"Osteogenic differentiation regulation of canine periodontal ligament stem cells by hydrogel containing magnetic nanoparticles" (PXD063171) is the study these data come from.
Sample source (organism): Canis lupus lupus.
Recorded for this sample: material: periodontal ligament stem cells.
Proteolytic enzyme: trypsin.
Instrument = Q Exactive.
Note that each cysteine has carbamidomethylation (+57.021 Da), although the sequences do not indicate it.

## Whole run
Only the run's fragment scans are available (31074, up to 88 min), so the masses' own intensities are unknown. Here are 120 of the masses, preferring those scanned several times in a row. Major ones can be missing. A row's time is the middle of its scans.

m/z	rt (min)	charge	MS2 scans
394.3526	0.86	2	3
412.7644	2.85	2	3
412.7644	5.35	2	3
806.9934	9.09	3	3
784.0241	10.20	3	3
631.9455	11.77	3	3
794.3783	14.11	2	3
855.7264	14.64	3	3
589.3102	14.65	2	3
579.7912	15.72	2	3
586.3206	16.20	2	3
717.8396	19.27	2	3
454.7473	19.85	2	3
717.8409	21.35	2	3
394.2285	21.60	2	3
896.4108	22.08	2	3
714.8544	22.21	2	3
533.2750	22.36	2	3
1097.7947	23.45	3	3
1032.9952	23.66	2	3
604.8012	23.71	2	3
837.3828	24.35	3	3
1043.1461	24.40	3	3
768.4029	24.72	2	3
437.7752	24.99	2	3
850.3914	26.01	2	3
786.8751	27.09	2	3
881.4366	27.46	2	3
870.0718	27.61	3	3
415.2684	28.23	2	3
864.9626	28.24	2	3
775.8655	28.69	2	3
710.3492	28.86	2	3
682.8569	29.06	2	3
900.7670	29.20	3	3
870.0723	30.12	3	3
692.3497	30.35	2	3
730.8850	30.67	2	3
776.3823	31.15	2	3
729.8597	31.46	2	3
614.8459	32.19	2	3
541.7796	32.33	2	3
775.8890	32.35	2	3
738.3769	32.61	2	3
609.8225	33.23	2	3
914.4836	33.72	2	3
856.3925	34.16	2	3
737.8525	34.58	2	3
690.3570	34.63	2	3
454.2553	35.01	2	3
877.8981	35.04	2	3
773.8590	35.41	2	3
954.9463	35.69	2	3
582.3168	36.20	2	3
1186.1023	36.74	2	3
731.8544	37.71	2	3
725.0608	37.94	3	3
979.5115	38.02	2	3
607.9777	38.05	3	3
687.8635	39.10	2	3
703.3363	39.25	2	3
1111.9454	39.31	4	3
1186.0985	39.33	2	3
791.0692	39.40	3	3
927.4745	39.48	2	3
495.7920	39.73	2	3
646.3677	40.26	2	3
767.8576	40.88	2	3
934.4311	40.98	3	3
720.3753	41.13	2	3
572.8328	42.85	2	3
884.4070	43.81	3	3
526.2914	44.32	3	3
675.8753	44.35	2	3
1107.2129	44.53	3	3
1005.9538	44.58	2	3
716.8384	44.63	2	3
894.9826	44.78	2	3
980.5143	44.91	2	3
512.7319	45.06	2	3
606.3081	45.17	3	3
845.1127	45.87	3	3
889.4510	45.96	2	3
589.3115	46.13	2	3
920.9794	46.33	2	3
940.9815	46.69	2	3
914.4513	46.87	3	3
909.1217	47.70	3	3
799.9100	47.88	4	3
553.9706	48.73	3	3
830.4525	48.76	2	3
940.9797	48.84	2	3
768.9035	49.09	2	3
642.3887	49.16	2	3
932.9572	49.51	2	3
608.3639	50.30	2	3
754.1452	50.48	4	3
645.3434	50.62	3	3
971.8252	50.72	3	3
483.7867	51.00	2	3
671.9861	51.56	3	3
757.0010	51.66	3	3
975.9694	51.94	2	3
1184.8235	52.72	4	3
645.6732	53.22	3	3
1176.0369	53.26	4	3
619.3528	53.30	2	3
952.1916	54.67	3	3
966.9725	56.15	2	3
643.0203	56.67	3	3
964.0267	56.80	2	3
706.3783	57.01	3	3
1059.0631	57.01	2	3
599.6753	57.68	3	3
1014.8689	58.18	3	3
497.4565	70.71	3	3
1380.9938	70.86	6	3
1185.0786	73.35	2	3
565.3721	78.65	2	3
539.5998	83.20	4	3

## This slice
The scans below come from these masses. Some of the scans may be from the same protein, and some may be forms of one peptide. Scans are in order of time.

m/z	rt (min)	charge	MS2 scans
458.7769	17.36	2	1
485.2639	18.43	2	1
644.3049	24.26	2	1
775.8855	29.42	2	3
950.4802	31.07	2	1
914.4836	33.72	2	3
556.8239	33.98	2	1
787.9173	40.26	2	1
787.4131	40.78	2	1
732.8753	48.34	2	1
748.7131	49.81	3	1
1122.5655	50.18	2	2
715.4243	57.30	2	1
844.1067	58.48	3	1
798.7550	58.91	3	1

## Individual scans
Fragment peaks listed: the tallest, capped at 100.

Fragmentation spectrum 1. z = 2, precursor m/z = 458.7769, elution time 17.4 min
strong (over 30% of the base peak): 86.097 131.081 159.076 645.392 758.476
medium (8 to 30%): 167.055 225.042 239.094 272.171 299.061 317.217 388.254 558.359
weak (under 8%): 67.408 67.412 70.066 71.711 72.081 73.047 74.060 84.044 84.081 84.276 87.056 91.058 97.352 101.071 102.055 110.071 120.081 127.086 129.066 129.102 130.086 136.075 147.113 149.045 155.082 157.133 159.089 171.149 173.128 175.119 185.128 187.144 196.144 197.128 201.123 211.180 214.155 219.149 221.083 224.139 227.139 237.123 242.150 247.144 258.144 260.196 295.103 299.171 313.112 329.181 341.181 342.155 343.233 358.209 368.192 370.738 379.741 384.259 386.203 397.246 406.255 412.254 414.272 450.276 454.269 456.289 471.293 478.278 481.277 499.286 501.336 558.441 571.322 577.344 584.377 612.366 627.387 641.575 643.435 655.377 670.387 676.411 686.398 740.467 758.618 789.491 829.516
Peak labels: 147.113: y1, 260.196: y2, 317.217: y3, 388.254: y4, 501.336: y5, 558.359: y6, 645.392: y7, 758.476: y8, 379.741: y8(2+), 829.516: y9, 159.076: b2, 129.102: y1-H2O, 130.086: y1-NH3, 627.387: y7-H2O, 740.467: y8-H2O, 370.738: y8-H2O(2+), 406.255: y9-H2O(2+), 341.181: b4-H2O, 131.081: a2, 101.071: internal AG-CO, 129.066: internal AG, 157.133: internal AL-CO, 173.128: internal LS-CO, 185.128: internal AL, 201.123: internal LS, 242.150: internal GLA, 258.144: internal LSG, 299.171: internal GLAG, 329.181: internal ALSG, 84.081: Imm-K-NH3, 86.097: Imm-L/I
Shortlist:
#1 SALSGLAGIK | confident, 99%
Source protein: Cathepsin D (CTSD, Q4LAL9)

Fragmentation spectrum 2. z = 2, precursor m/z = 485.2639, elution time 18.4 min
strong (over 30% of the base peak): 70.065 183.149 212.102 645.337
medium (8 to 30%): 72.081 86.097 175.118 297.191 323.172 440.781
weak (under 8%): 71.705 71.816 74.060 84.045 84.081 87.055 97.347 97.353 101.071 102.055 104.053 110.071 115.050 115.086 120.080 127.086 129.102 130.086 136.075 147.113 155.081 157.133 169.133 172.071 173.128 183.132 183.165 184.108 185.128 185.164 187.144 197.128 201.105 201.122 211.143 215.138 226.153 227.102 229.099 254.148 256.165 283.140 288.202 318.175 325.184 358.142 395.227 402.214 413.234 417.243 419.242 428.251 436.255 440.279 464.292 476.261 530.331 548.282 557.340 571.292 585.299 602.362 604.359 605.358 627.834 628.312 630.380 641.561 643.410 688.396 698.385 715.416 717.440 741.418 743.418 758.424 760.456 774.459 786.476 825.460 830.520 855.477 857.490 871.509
Peak labels: 175.118: y1, 288.202: y2, 419.242: y3, 548.282: y4, 645.337: y5, 323.172: y5(2+), 758.424: y6, 855.477: y7, 115.050: b2, 212.102: b3, 325.184: b4, 402.214: y3-NH3, 628.312: y5-NH3, 87.055: a2, 184.108: a3, 297.191: a4, 476.261: precursor-H2O(2+), 127.086: internal GP-CO, 155.081: internal GP, 183.149: internal PI-CO, 211.143: internal PI, 227.102: internal PE, 358.142: internal PEM, 70.065: Imm-P, 84.045: Imm-E-H2O, 86.097: Imm-L/I, 102.055: Imm-E, 104.053: Imm-M
Shortlist:
#1 GGPIPEMLR | confident, 99%
Source protein: Cathepsin D (CTSD, Q4LAL9)

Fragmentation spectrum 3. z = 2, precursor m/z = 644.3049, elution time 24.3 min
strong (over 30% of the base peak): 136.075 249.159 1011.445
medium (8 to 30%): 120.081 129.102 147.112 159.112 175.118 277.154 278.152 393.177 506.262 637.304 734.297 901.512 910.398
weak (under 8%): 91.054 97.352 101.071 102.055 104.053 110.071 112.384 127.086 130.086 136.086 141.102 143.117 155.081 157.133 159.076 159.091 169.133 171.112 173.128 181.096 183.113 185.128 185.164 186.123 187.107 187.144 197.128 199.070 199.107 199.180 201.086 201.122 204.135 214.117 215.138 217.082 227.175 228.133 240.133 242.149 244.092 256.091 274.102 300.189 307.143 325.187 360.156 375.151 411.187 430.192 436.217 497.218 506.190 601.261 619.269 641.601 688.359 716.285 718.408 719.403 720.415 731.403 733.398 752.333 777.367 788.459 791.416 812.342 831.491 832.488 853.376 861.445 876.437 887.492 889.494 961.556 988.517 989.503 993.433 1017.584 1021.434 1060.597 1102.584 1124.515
Peak labels: 147.112: y1, 278.152: y2, 393.177: y3, 506.262: y4, 637.304: y5, 752.333: y6, 853.376: y7, 910.398: y8, 1011.445: y9, 277.154: b2, 129.102: y1-H2O, 130.086: y1-NH3, 993.433: y9-H2O, 497.218: y9-H2O(2+), 249.159: a2, 159.076: internal TG, 187.144: internal IT-CO, 197.128: internal IT-H2O, 199.070: internal TD-H2O, 215.138: internal IT, 217.082: internal TD, 256.091: internal GTD-H2O, 274.102: internal GTD, 360.156: internal DML, 375.151: internal TGTD, 104.053: Imm-M, 136.075: Imm-Y
Shortlist:
#1 YITGTDMLDMK | confident, 99%
Source protein: GOLD domain-containing protein (A0A8C0Q200)

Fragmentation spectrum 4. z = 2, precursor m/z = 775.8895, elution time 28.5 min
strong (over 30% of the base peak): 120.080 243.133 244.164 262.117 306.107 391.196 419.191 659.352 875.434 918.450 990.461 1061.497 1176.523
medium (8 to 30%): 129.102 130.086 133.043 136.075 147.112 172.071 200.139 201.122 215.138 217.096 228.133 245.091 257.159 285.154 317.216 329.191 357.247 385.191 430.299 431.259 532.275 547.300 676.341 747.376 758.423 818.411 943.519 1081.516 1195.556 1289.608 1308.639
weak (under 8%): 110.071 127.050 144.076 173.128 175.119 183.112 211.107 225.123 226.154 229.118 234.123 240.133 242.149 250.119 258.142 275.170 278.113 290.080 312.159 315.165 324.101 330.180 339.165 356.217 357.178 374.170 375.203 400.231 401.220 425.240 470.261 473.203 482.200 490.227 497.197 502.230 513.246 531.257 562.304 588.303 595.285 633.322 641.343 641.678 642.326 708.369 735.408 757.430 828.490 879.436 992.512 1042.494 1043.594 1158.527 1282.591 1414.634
Peak labels: 147.112: y1, 275.170: y2, 431.259: y4, 562.304: y5, 659.352: y6, 330.180: y6(2+), 758.423: y7, 918.450: y8, 1081.516: y9, 1195.556: y10, 1308.639: y11, 243.133: b2, 356.217: b3, 470.261: b4, 633.322: b5, 129.102: y1-H2O, 130.086: y1-NH3, 257.159: y2-H2O, 258.142: y2-NH3, 642.326: y6-NH3, 225.123: b2-H2O, 215.138: a2, 285.154: internal GVQ, 339.165: internal ELN-H2O, 357.178: internal ELN, 385.191: internal VPMG, 391.196: internal LNY, 513.246: internal PMGVQ, 133.043: Imm-C(cam), 136.075: Imm-Y
Shortlist:
#1 LELNYCVPMGVQK | confident, 99%
Source protein: Sorting and assembly machinery component 50 homolog (PARVB, A0A8C0SB95)

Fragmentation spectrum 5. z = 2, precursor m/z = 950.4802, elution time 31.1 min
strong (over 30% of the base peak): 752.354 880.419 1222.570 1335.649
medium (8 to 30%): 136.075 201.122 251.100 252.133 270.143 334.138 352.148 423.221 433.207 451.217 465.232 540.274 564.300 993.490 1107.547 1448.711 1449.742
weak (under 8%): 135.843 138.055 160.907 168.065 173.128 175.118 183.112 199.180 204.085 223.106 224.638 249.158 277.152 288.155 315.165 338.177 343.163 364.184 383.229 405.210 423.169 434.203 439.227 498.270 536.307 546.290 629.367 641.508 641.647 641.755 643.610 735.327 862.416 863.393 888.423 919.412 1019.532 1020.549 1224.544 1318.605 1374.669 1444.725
Peak labels: 175.118: y1, 338.177: y2, 439.227: y3, 540.274: y4, 752.354: y6, 880.419: y7, 993.490: y8, 1107.547: y9, 1222.570: y10, 1335.649: y11, 1448.711: y12, 201.122: b2, 288.155: b3, 451.217: b4, 564.300: b5, 1019.532: b9, 735.327: y6-NH3, 862.416: y7-H2O, 863.393: y7-NH3, 1318.605: y11-NH3, 183.112: b2-H2O, 270.143: b3-H2O, 433.207: b4-H2O, 546.290: b5-H2O, 173.128: a2, 423.221: a4, 536.307: a5, 223.106: internal SY-CO, 249.158: internal YI-CO, 251.100: internal SY, 277.152: internal YI, 334.138: internal TSY-H2O, 352.148: internal TSY, 364.184: internal SYI, 465.232: internal TSYI, 136.075: Imm-Y
Shortlist:
#1 VTSYIIDNLQPDTTYR with an M+1 precursor | confident, 99%
Source protein: Fibronectin type-III domain-containing protein 3A (FNDC3A, A0A8C0S830)

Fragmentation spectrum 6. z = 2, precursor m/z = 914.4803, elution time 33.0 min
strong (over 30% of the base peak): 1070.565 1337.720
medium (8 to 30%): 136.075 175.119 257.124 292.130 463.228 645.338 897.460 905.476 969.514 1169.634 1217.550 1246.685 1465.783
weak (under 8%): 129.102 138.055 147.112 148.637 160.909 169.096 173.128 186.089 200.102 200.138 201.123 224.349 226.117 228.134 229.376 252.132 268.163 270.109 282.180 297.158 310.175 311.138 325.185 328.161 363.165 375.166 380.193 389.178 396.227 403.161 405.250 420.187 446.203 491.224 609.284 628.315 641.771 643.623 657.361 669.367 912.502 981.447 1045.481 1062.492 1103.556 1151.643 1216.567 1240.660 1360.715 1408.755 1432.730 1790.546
Peak labels: 175.119: y1, 645.338: y5, 912.502: y8, 969.514: y9, 1070.565: y10, 1169.634: y11, 1240.660: y12, 1337.720: y13, 669.367: y13(2+), 1408.755: y14, 1465.783: y15, 363.165: b3, 420.187: b4, 491.224: b5, 628.315: y5-NH3, 403.161: b4-NH3, 463.228: a5, 905.476: precursor-H2O(2+), 169.096: internal AP, 173.128: internal VT-CO, 186.089: internal QG, 200.102: internal AQ, 201.123: internal VT, 226.117: internal GAP, 257.124: internal AQG, 268.163: internal PAV, 297.158: internal GAPA, 325.185: internal GGPI, 328.161: internal AQGA, 136.075: Imm-Y
Shortlist:
#1 YAQGAPAVTGGPIPEMLR | probable, 90%
Source protein: Cathepsin D (CTSD, Q4LAL9)

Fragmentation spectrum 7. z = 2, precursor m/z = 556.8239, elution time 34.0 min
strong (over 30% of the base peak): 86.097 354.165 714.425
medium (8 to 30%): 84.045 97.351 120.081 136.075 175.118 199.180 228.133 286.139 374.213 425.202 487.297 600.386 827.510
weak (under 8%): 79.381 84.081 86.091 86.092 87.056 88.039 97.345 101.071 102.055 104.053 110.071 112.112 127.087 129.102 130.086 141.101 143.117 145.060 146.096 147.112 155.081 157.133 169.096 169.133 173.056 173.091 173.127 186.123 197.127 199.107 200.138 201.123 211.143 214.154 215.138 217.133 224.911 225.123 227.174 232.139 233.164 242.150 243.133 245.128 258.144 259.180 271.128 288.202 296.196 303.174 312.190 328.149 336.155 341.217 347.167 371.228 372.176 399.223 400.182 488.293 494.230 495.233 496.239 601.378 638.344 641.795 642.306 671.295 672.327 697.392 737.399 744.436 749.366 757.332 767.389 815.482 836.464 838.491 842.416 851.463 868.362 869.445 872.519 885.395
Peak labels: 175.118: y1, 303.174: y2, 374.213: y3, 487.297: y4, 600.386: y5, 714.425: y6, 827.510: y7, 173.056: b2, 286.139: b3, 399.223: b4, 697.392: y6-NH3, 496.239: b5-NH3, 145.060: a2, 258.144: a3, 371.228: a4, 341.217: internal IIN, 84.045: Imm-Q-NH3, 86.097: Imm-L/I, 87.056: Imm-N, 88.039: Imm-D, 101.071: Imm-Q
Shortlist:
#1 GDIINLLAQR | confident, 99%
Source protein: Golgi membrane protein 1 (GOLM1, A0A8P0TF74)

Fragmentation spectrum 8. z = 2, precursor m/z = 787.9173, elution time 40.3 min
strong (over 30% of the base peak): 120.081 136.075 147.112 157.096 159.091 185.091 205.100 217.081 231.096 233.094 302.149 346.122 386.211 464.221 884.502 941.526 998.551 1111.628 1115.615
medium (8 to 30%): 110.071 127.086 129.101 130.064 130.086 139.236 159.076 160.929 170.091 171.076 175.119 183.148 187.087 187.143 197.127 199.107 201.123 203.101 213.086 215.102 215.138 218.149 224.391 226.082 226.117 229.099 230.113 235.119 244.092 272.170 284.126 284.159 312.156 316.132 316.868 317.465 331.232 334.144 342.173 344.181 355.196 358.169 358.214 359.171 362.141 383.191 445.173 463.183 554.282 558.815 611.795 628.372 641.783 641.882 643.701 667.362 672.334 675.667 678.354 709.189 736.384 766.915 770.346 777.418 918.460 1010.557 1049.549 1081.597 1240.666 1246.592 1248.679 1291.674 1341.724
Peak labels: 147.112: y1, 218.149: y2, 331.232: y3, 884.502: y8, 941.526: y9, 998.551: y10, 1111.628: y11, 1240.666: y12, 1341.724: y13, 233.094: b2, 334.144: b3, 463.183: b4, 129.101: y1-H2O, 130.086: y1-NH3, 201.123: y2-NH3, 316.132: b3-H2O, 445.173: b4-H2O, 205.100: a2, 344.181: internal TEL, 383.191: internal GPVE, 554.282: internal PVEDL, 667.362: internal PVEDLI
Shortlist:
#1 TMTELGGPVEDLIAK with an M+1 precursor | probable, 90%
Source protein: Cathepsin D (CTSD, Q4LAL9)

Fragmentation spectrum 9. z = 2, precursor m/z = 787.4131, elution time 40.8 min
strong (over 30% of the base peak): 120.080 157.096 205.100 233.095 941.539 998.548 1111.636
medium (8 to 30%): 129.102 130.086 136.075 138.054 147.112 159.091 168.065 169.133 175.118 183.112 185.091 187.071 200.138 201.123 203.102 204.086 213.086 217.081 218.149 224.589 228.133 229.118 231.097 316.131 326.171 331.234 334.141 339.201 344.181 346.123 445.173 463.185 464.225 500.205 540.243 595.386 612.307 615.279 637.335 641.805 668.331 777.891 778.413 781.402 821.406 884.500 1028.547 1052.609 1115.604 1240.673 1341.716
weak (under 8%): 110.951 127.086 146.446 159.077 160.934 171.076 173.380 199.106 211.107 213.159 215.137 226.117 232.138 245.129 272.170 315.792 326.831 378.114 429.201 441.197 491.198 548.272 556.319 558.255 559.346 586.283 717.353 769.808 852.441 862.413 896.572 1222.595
Peak labels: 147.112: y1, 218.149: y2, 331.234: y3, 559.346: y5, 884.500: y8, 941.539: y9, 998.548: y10, 1111.636: y11, 556.319: y11(2+), 1240.673: y12, 1341.716: y13, 233.095: b2, 334.141: b3, 463.185: b4, 129.102: y1-H2O, 130.086: y1-NH3, 200.138: y2-H2O, 201.123: y2-NH3, 316.131: b3-H2O, 445.173: b4-H2O, 558.255: b5-H2O, 615.279: b6-H2O, 205.100: a2, 778.413: precursor-H2O(2+), 228.133: internal LGG, 326.171: internal PVE, 344.181: internal TEL, 441.197: internal PVED
Shortlist:
#1 TMTELGGPVEDLIAK | confident, 99%
Source protein: Cathepsin D (CTSD, Q4LAL9)

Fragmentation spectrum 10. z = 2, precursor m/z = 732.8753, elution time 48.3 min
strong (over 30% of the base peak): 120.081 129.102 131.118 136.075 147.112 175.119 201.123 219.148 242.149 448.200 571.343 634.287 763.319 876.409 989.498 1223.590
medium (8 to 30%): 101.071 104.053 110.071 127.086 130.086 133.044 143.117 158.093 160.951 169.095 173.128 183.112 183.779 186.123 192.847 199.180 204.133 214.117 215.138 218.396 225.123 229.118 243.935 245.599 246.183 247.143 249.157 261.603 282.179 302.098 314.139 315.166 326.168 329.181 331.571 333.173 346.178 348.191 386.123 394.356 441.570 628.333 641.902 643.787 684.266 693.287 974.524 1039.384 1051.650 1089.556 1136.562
Peak labels: 147.112: y1, 204.133: y2, 333.173: y3, 448.200: y4, 634.287: y5, 763.319: y6, 876.409: y7, 989.498: y8, 1136.562: y9, 1223.590: y10, 242.149: b2, 329.181: b3, 129.102: y1-H2O, 130.086: y1-NH3, 186.123: y2-H2O, 315.166: y3-H2O, 225.123: b2-NH3, 302.098: internal DEG, 348.191: internal SFL, 101.071: Imm-Q, 120.081: Imm-F
Shortlist:
#1 IQSFLLEWDEGK | confident, 99%
Source protein: Fibronectin type-III domain-containing protein 3A (FNDC3A, A0A8C0S830)

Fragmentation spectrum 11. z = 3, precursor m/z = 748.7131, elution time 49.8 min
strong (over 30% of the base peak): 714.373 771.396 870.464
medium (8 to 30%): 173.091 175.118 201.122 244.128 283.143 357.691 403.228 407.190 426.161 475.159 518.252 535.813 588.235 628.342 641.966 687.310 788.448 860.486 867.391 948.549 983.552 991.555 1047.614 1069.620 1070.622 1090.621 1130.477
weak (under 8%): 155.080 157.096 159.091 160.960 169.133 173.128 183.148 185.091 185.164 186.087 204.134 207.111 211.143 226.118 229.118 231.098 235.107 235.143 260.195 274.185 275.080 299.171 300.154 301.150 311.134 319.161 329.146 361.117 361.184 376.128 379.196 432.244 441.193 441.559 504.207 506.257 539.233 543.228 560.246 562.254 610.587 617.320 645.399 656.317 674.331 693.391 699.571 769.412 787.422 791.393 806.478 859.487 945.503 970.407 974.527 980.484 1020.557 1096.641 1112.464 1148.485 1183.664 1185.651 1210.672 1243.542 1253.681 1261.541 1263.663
Peak labels: 175.118: y1, 274.185: y2, 403.228: y3, 518.252: y4, 617.320: y5, 714.373: y6, 357.691: y6(2+), 771.396: y7, 870.464: y8, 983.552: y9, 1096.641: y10, 1183.664: y11, 275.080: b3, 475.159: b5, 687.310: b7, 1148.485: b12, 1130.477: b12-H2O, 155.080: internal GP, 157.096: internal VG, 173.128: internal SL-CO, 201.122: internal SL, 229.118: internal EV, 361.117: internal CEA, 441.193: internal PVDE
Shortlist:
#1 GGCEAIVDTGTSLIVGPVDEVR | confident, 99%
Source protein: Cathepsin D (CTSD, Q4LAL9)

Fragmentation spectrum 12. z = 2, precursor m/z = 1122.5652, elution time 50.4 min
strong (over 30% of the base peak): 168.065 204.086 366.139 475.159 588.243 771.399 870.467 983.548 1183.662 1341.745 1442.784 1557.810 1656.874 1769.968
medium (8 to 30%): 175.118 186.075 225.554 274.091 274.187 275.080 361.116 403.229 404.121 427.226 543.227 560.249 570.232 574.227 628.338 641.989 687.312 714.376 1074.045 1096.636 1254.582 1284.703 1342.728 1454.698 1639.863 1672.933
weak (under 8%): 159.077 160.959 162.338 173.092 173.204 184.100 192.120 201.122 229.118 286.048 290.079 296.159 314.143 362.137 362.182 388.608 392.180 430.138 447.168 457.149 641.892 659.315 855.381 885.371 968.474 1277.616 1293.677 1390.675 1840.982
Same neutral mass as scan 11, at another charge. Shared peaks include that scan's y2, y3, y6, y7, y8, y9, y10 and y11.
Peak labels: 175.118: y1, 274.187: y2, 403.229: y3, 714.376: y6, 771.399: y7, 870.467: y8, 983.548: y9, 1096.636: y10, 1183.662: y11, 1284.703: y12, 1341.745: y13, 1442.784: y14, 1557.810: y15, 1656.874: y16, 1769.968: y17, 1840.982: y18, 275.080: b3, 404.121: b4, 475.159: b5, 588.243: b6, 687.312: b7, 1639.863: y16-NH3, 457.149: b5-H2O, 570.232: b6-H2O, 885.371: b9-H2O, 447.168: a5, 560.249: a6, 659.315: a7, 159.077: internal TG, 201.122: internal SL, 229.118: internal EV, 290.079: internal CE, 361.116: internal CEA
Shortlist:
#1 GGCEAIVDTGTSLIVGPVDEVR | confident, 99%
Source protein: Cathepsin D (CTSD, Q4LAL9)

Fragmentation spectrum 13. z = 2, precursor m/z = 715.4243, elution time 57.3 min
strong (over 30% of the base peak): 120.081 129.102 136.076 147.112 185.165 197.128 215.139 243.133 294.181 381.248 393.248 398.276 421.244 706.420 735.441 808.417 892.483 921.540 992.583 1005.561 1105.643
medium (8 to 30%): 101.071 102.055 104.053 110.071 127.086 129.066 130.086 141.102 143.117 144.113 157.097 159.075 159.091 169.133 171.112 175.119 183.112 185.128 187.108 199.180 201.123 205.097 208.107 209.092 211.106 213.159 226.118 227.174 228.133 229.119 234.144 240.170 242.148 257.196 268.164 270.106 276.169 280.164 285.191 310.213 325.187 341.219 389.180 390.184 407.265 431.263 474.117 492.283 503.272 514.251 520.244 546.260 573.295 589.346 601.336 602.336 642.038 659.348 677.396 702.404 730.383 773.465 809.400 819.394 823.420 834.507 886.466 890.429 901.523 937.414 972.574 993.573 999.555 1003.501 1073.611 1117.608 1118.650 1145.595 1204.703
Peak labels: 147.112: y1, 294.181: y2, 407.265: y3, 735.441: y6, 834.507: y7, 921.540: y8, 992.583: y9, 226.118: b2, 325.187: b3, 129.102: y1-H2O, 130.086: y1-NH3, 276.169: y2-H2O, 208.107: b2-H2O, 209.092: b2-NH3, 421.244: b4-NH3, 492.283: b5-NH3, 677.396: b7-H2O, 892.483: b9-H2O, 1118.650: b11-H2O, 101.071: a1, 706.420: precursor-H2O(2+), 310.213: internal PVI, 381.248: internal PVIA, 120.081: Imm-F
Shortlist:
#1 QPVIASVSQLIFK | confident, 99%
Source protein: Enoyl-[acyl-carrier-protein] reductase, mitochondrial (MECR, A0A8I3MYL2)

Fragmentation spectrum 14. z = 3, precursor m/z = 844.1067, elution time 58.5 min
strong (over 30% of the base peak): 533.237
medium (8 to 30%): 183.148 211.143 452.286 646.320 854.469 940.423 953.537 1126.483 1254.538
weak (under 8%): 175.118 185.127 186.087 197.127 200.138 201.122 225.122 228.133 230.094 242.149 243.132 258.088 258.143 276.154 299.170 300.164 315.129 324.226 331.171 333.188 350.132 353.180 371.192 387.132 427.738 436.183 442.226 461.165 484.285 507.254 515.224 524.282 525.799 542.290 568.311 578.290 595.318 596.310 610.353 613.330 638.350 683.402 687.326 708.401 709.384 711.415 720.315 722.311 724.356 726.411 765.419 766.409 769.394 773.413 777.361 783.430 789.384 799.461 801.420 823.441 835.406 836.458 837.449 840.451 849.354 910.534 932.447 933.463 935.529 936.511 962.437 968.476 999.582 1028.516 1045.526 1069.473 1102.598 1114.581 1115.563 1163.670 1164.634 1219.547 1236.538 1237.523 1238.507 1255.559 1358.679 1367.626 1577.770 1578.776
Peak labels: 276.154: y2, 436.183: y3, 533.237: y4, 646.320: y5, 777.361: y6, 940.423: y7, 1069.473: y8, 1126.483: y9, 1254.538: y10, 1367.626: y11, 1577.770: y13, 789.384: y13(2+), 243.132: b2, 371.192: b3, 542.290: b4, 613.330: b5, 726.411: b6, 783.430: b7, 854.469: b8, 427.738: b8(2+), 953.537: b9, 525.799: b10(2+), 1163.670: b11, 258.143: y2-H2O, 515.224: y4-H2O, 1236.538: y10-H2O, 1237.523: y10-NH3, 225.122: b2-H2O, 353.180: b3-H2O, 524.282: b4-H2O, 595.318: b5-H2O, 708.401: b6-H2O, 709.384: b6-NH3, 765.419: b7-H2O, 766.409: b7-NH3, 836.458: b8-H2O, 837.449: b8-NH3, 935.529: b9-H2O, 936.511: b9-NH3, 183.148: internal PL-CO, 185.127: internal AI, 186.087: internal QG, 197.127: internal VP, 211.143: internal PL, 228.133: internal GAV, 230.094: internal PC-CO, 242.149: internal LQ, 258.088: internal PC, 299.170: internal IQG, 300.164: internal QK[Carbamyl], 315.129: internal QGE, 324.226: internal PLI, 350.132: internal GEY, 387.132: internal PCE, 452.286: internal PLIQ, 484.285: internal LQK[Carbamyl]A, 638.350: internal PLIQGE, 1578.776: y13 13C
Shortlist:
#1 ELQK[Carbamyl]AIGAVPLIQGEYMIPCEK | probable, 90%
Source protein: Cathepsin D (CTSD, Q4LAL9)

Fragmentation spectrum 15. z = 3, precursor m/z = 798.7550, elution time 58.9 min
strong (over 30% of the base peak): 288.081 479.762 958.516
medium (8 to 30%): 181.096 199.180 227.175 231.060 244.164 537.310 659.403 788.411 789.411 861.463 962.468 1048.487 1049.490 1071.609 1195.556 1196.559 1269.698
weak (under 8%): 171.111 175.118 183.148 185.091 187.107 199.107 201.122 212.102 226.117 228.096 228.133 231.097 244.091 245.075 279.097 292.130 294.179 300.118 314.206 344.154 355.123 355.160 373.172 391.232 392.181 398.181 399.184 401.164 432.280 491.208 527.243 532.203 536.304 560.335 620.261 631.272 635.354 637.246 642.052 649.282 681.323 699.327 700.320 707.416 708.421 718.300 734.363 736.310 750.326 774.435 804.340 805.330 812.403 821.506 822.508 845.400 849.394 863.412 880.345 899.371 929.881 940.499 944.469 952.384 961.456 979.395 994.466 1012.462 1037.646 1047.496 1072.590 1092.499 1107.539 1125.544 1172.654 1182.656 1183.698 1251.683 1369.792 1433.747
Peak labels: 432.280: y4, 560.335: y5, 659.403: y6, 774.435: y7, 861.463: y8, 958.516: y9, 479.762: y9(2+), 1071.609: y10, 536.304: y10(2+), 1172.654: y11, 1269.698: y12, 635.354: y12(2+), 227.175: b2, 314.206: b3, 734.363: b7, 863.412: b8, 1125.544: b10, 940.499: y9-H2O, 1251.683: y12-H2O, 845.400: b8-H2O, 944.469: b9-H2O, 1107.539: b10-H2O, 199.180: a2, 171.111: internal PT-CO, 181.096: internal PT-H2O, 185.091: internal PS, 199.107: internal PT, 201.122: internal LS, 228.133: internal VQ, 245.075: internal DE, 300.118: internal PSD, 392.181: internal EVY, 399.184: internal PSDV, 491.208: internal FDEV, 527.243: internal PSDVQ
Shortlist:
#1 LLSSAFDEVYPTLPSDVQTAIK | confident, 99%
Source protein: Importin-5 (IPO5, A0A8C0SVM7)

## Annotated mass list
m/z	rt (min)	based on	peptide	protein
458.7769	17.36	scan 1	SALSGLAGIK	CTSD
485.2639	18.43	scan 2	GGPIPEMLR	CTSD
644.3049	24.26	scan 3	YITGTDMLDMK	GOLD domain-containing protein (A0A8C0Q200)
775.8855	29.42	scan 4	LELNYCVPMGVQK	PARVB
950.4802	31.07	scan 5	VTSYIIDNLQPDTTYR with an M+1 precursor	FNDC3A
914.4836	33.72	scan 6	YAQGAPAVTGGPIPEMLR	CTSD
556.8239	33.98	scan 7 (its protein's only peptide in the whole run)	GDIINLLAQR	GOLM1 (rests on one peptide)
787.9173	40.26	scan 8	TMTELGGPVEDLIAK with an M+1 precursor	CTSD
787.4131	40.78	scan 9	TMTELGGPVEDLIAK	CTSD
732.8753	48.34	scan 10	IQSFLLEWDEGK	FNDC3A
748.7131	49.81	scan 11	GGCEAIVDTGTSLIVGPVDEVR	CTSD
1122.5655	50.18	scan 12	GGCEAIVDTGTSLIVGPVDEVR	CTSD
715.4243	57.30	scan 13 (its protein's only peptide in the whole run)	QPVIASVSQLIFK	MECR (rests on one peptide)
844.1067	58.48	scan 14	ELQK[Carbamyl]AIGAVPLIQGEYMIPCEK	CTSD
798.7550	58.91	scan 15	LLSSAFDEVYPTLPSDVQTAIK	IPO5

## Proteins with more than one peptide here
- Scans 1, 2, 6, 8, 9, 11, 12 and 14: 6 peptides of Cathepsin D (CTSD, Q4LAL9). These scans cover residues 35-49, 55-72, 162-171 and 286-329 of its 410 residues.
- Scans 5 and 10: 2 peptides of Fibronectin type-III domain-containing protein 3A (FNDC3A, A0A8C0S830). These scans cover residues 480-491 and 989-1004 of its 1277 residues.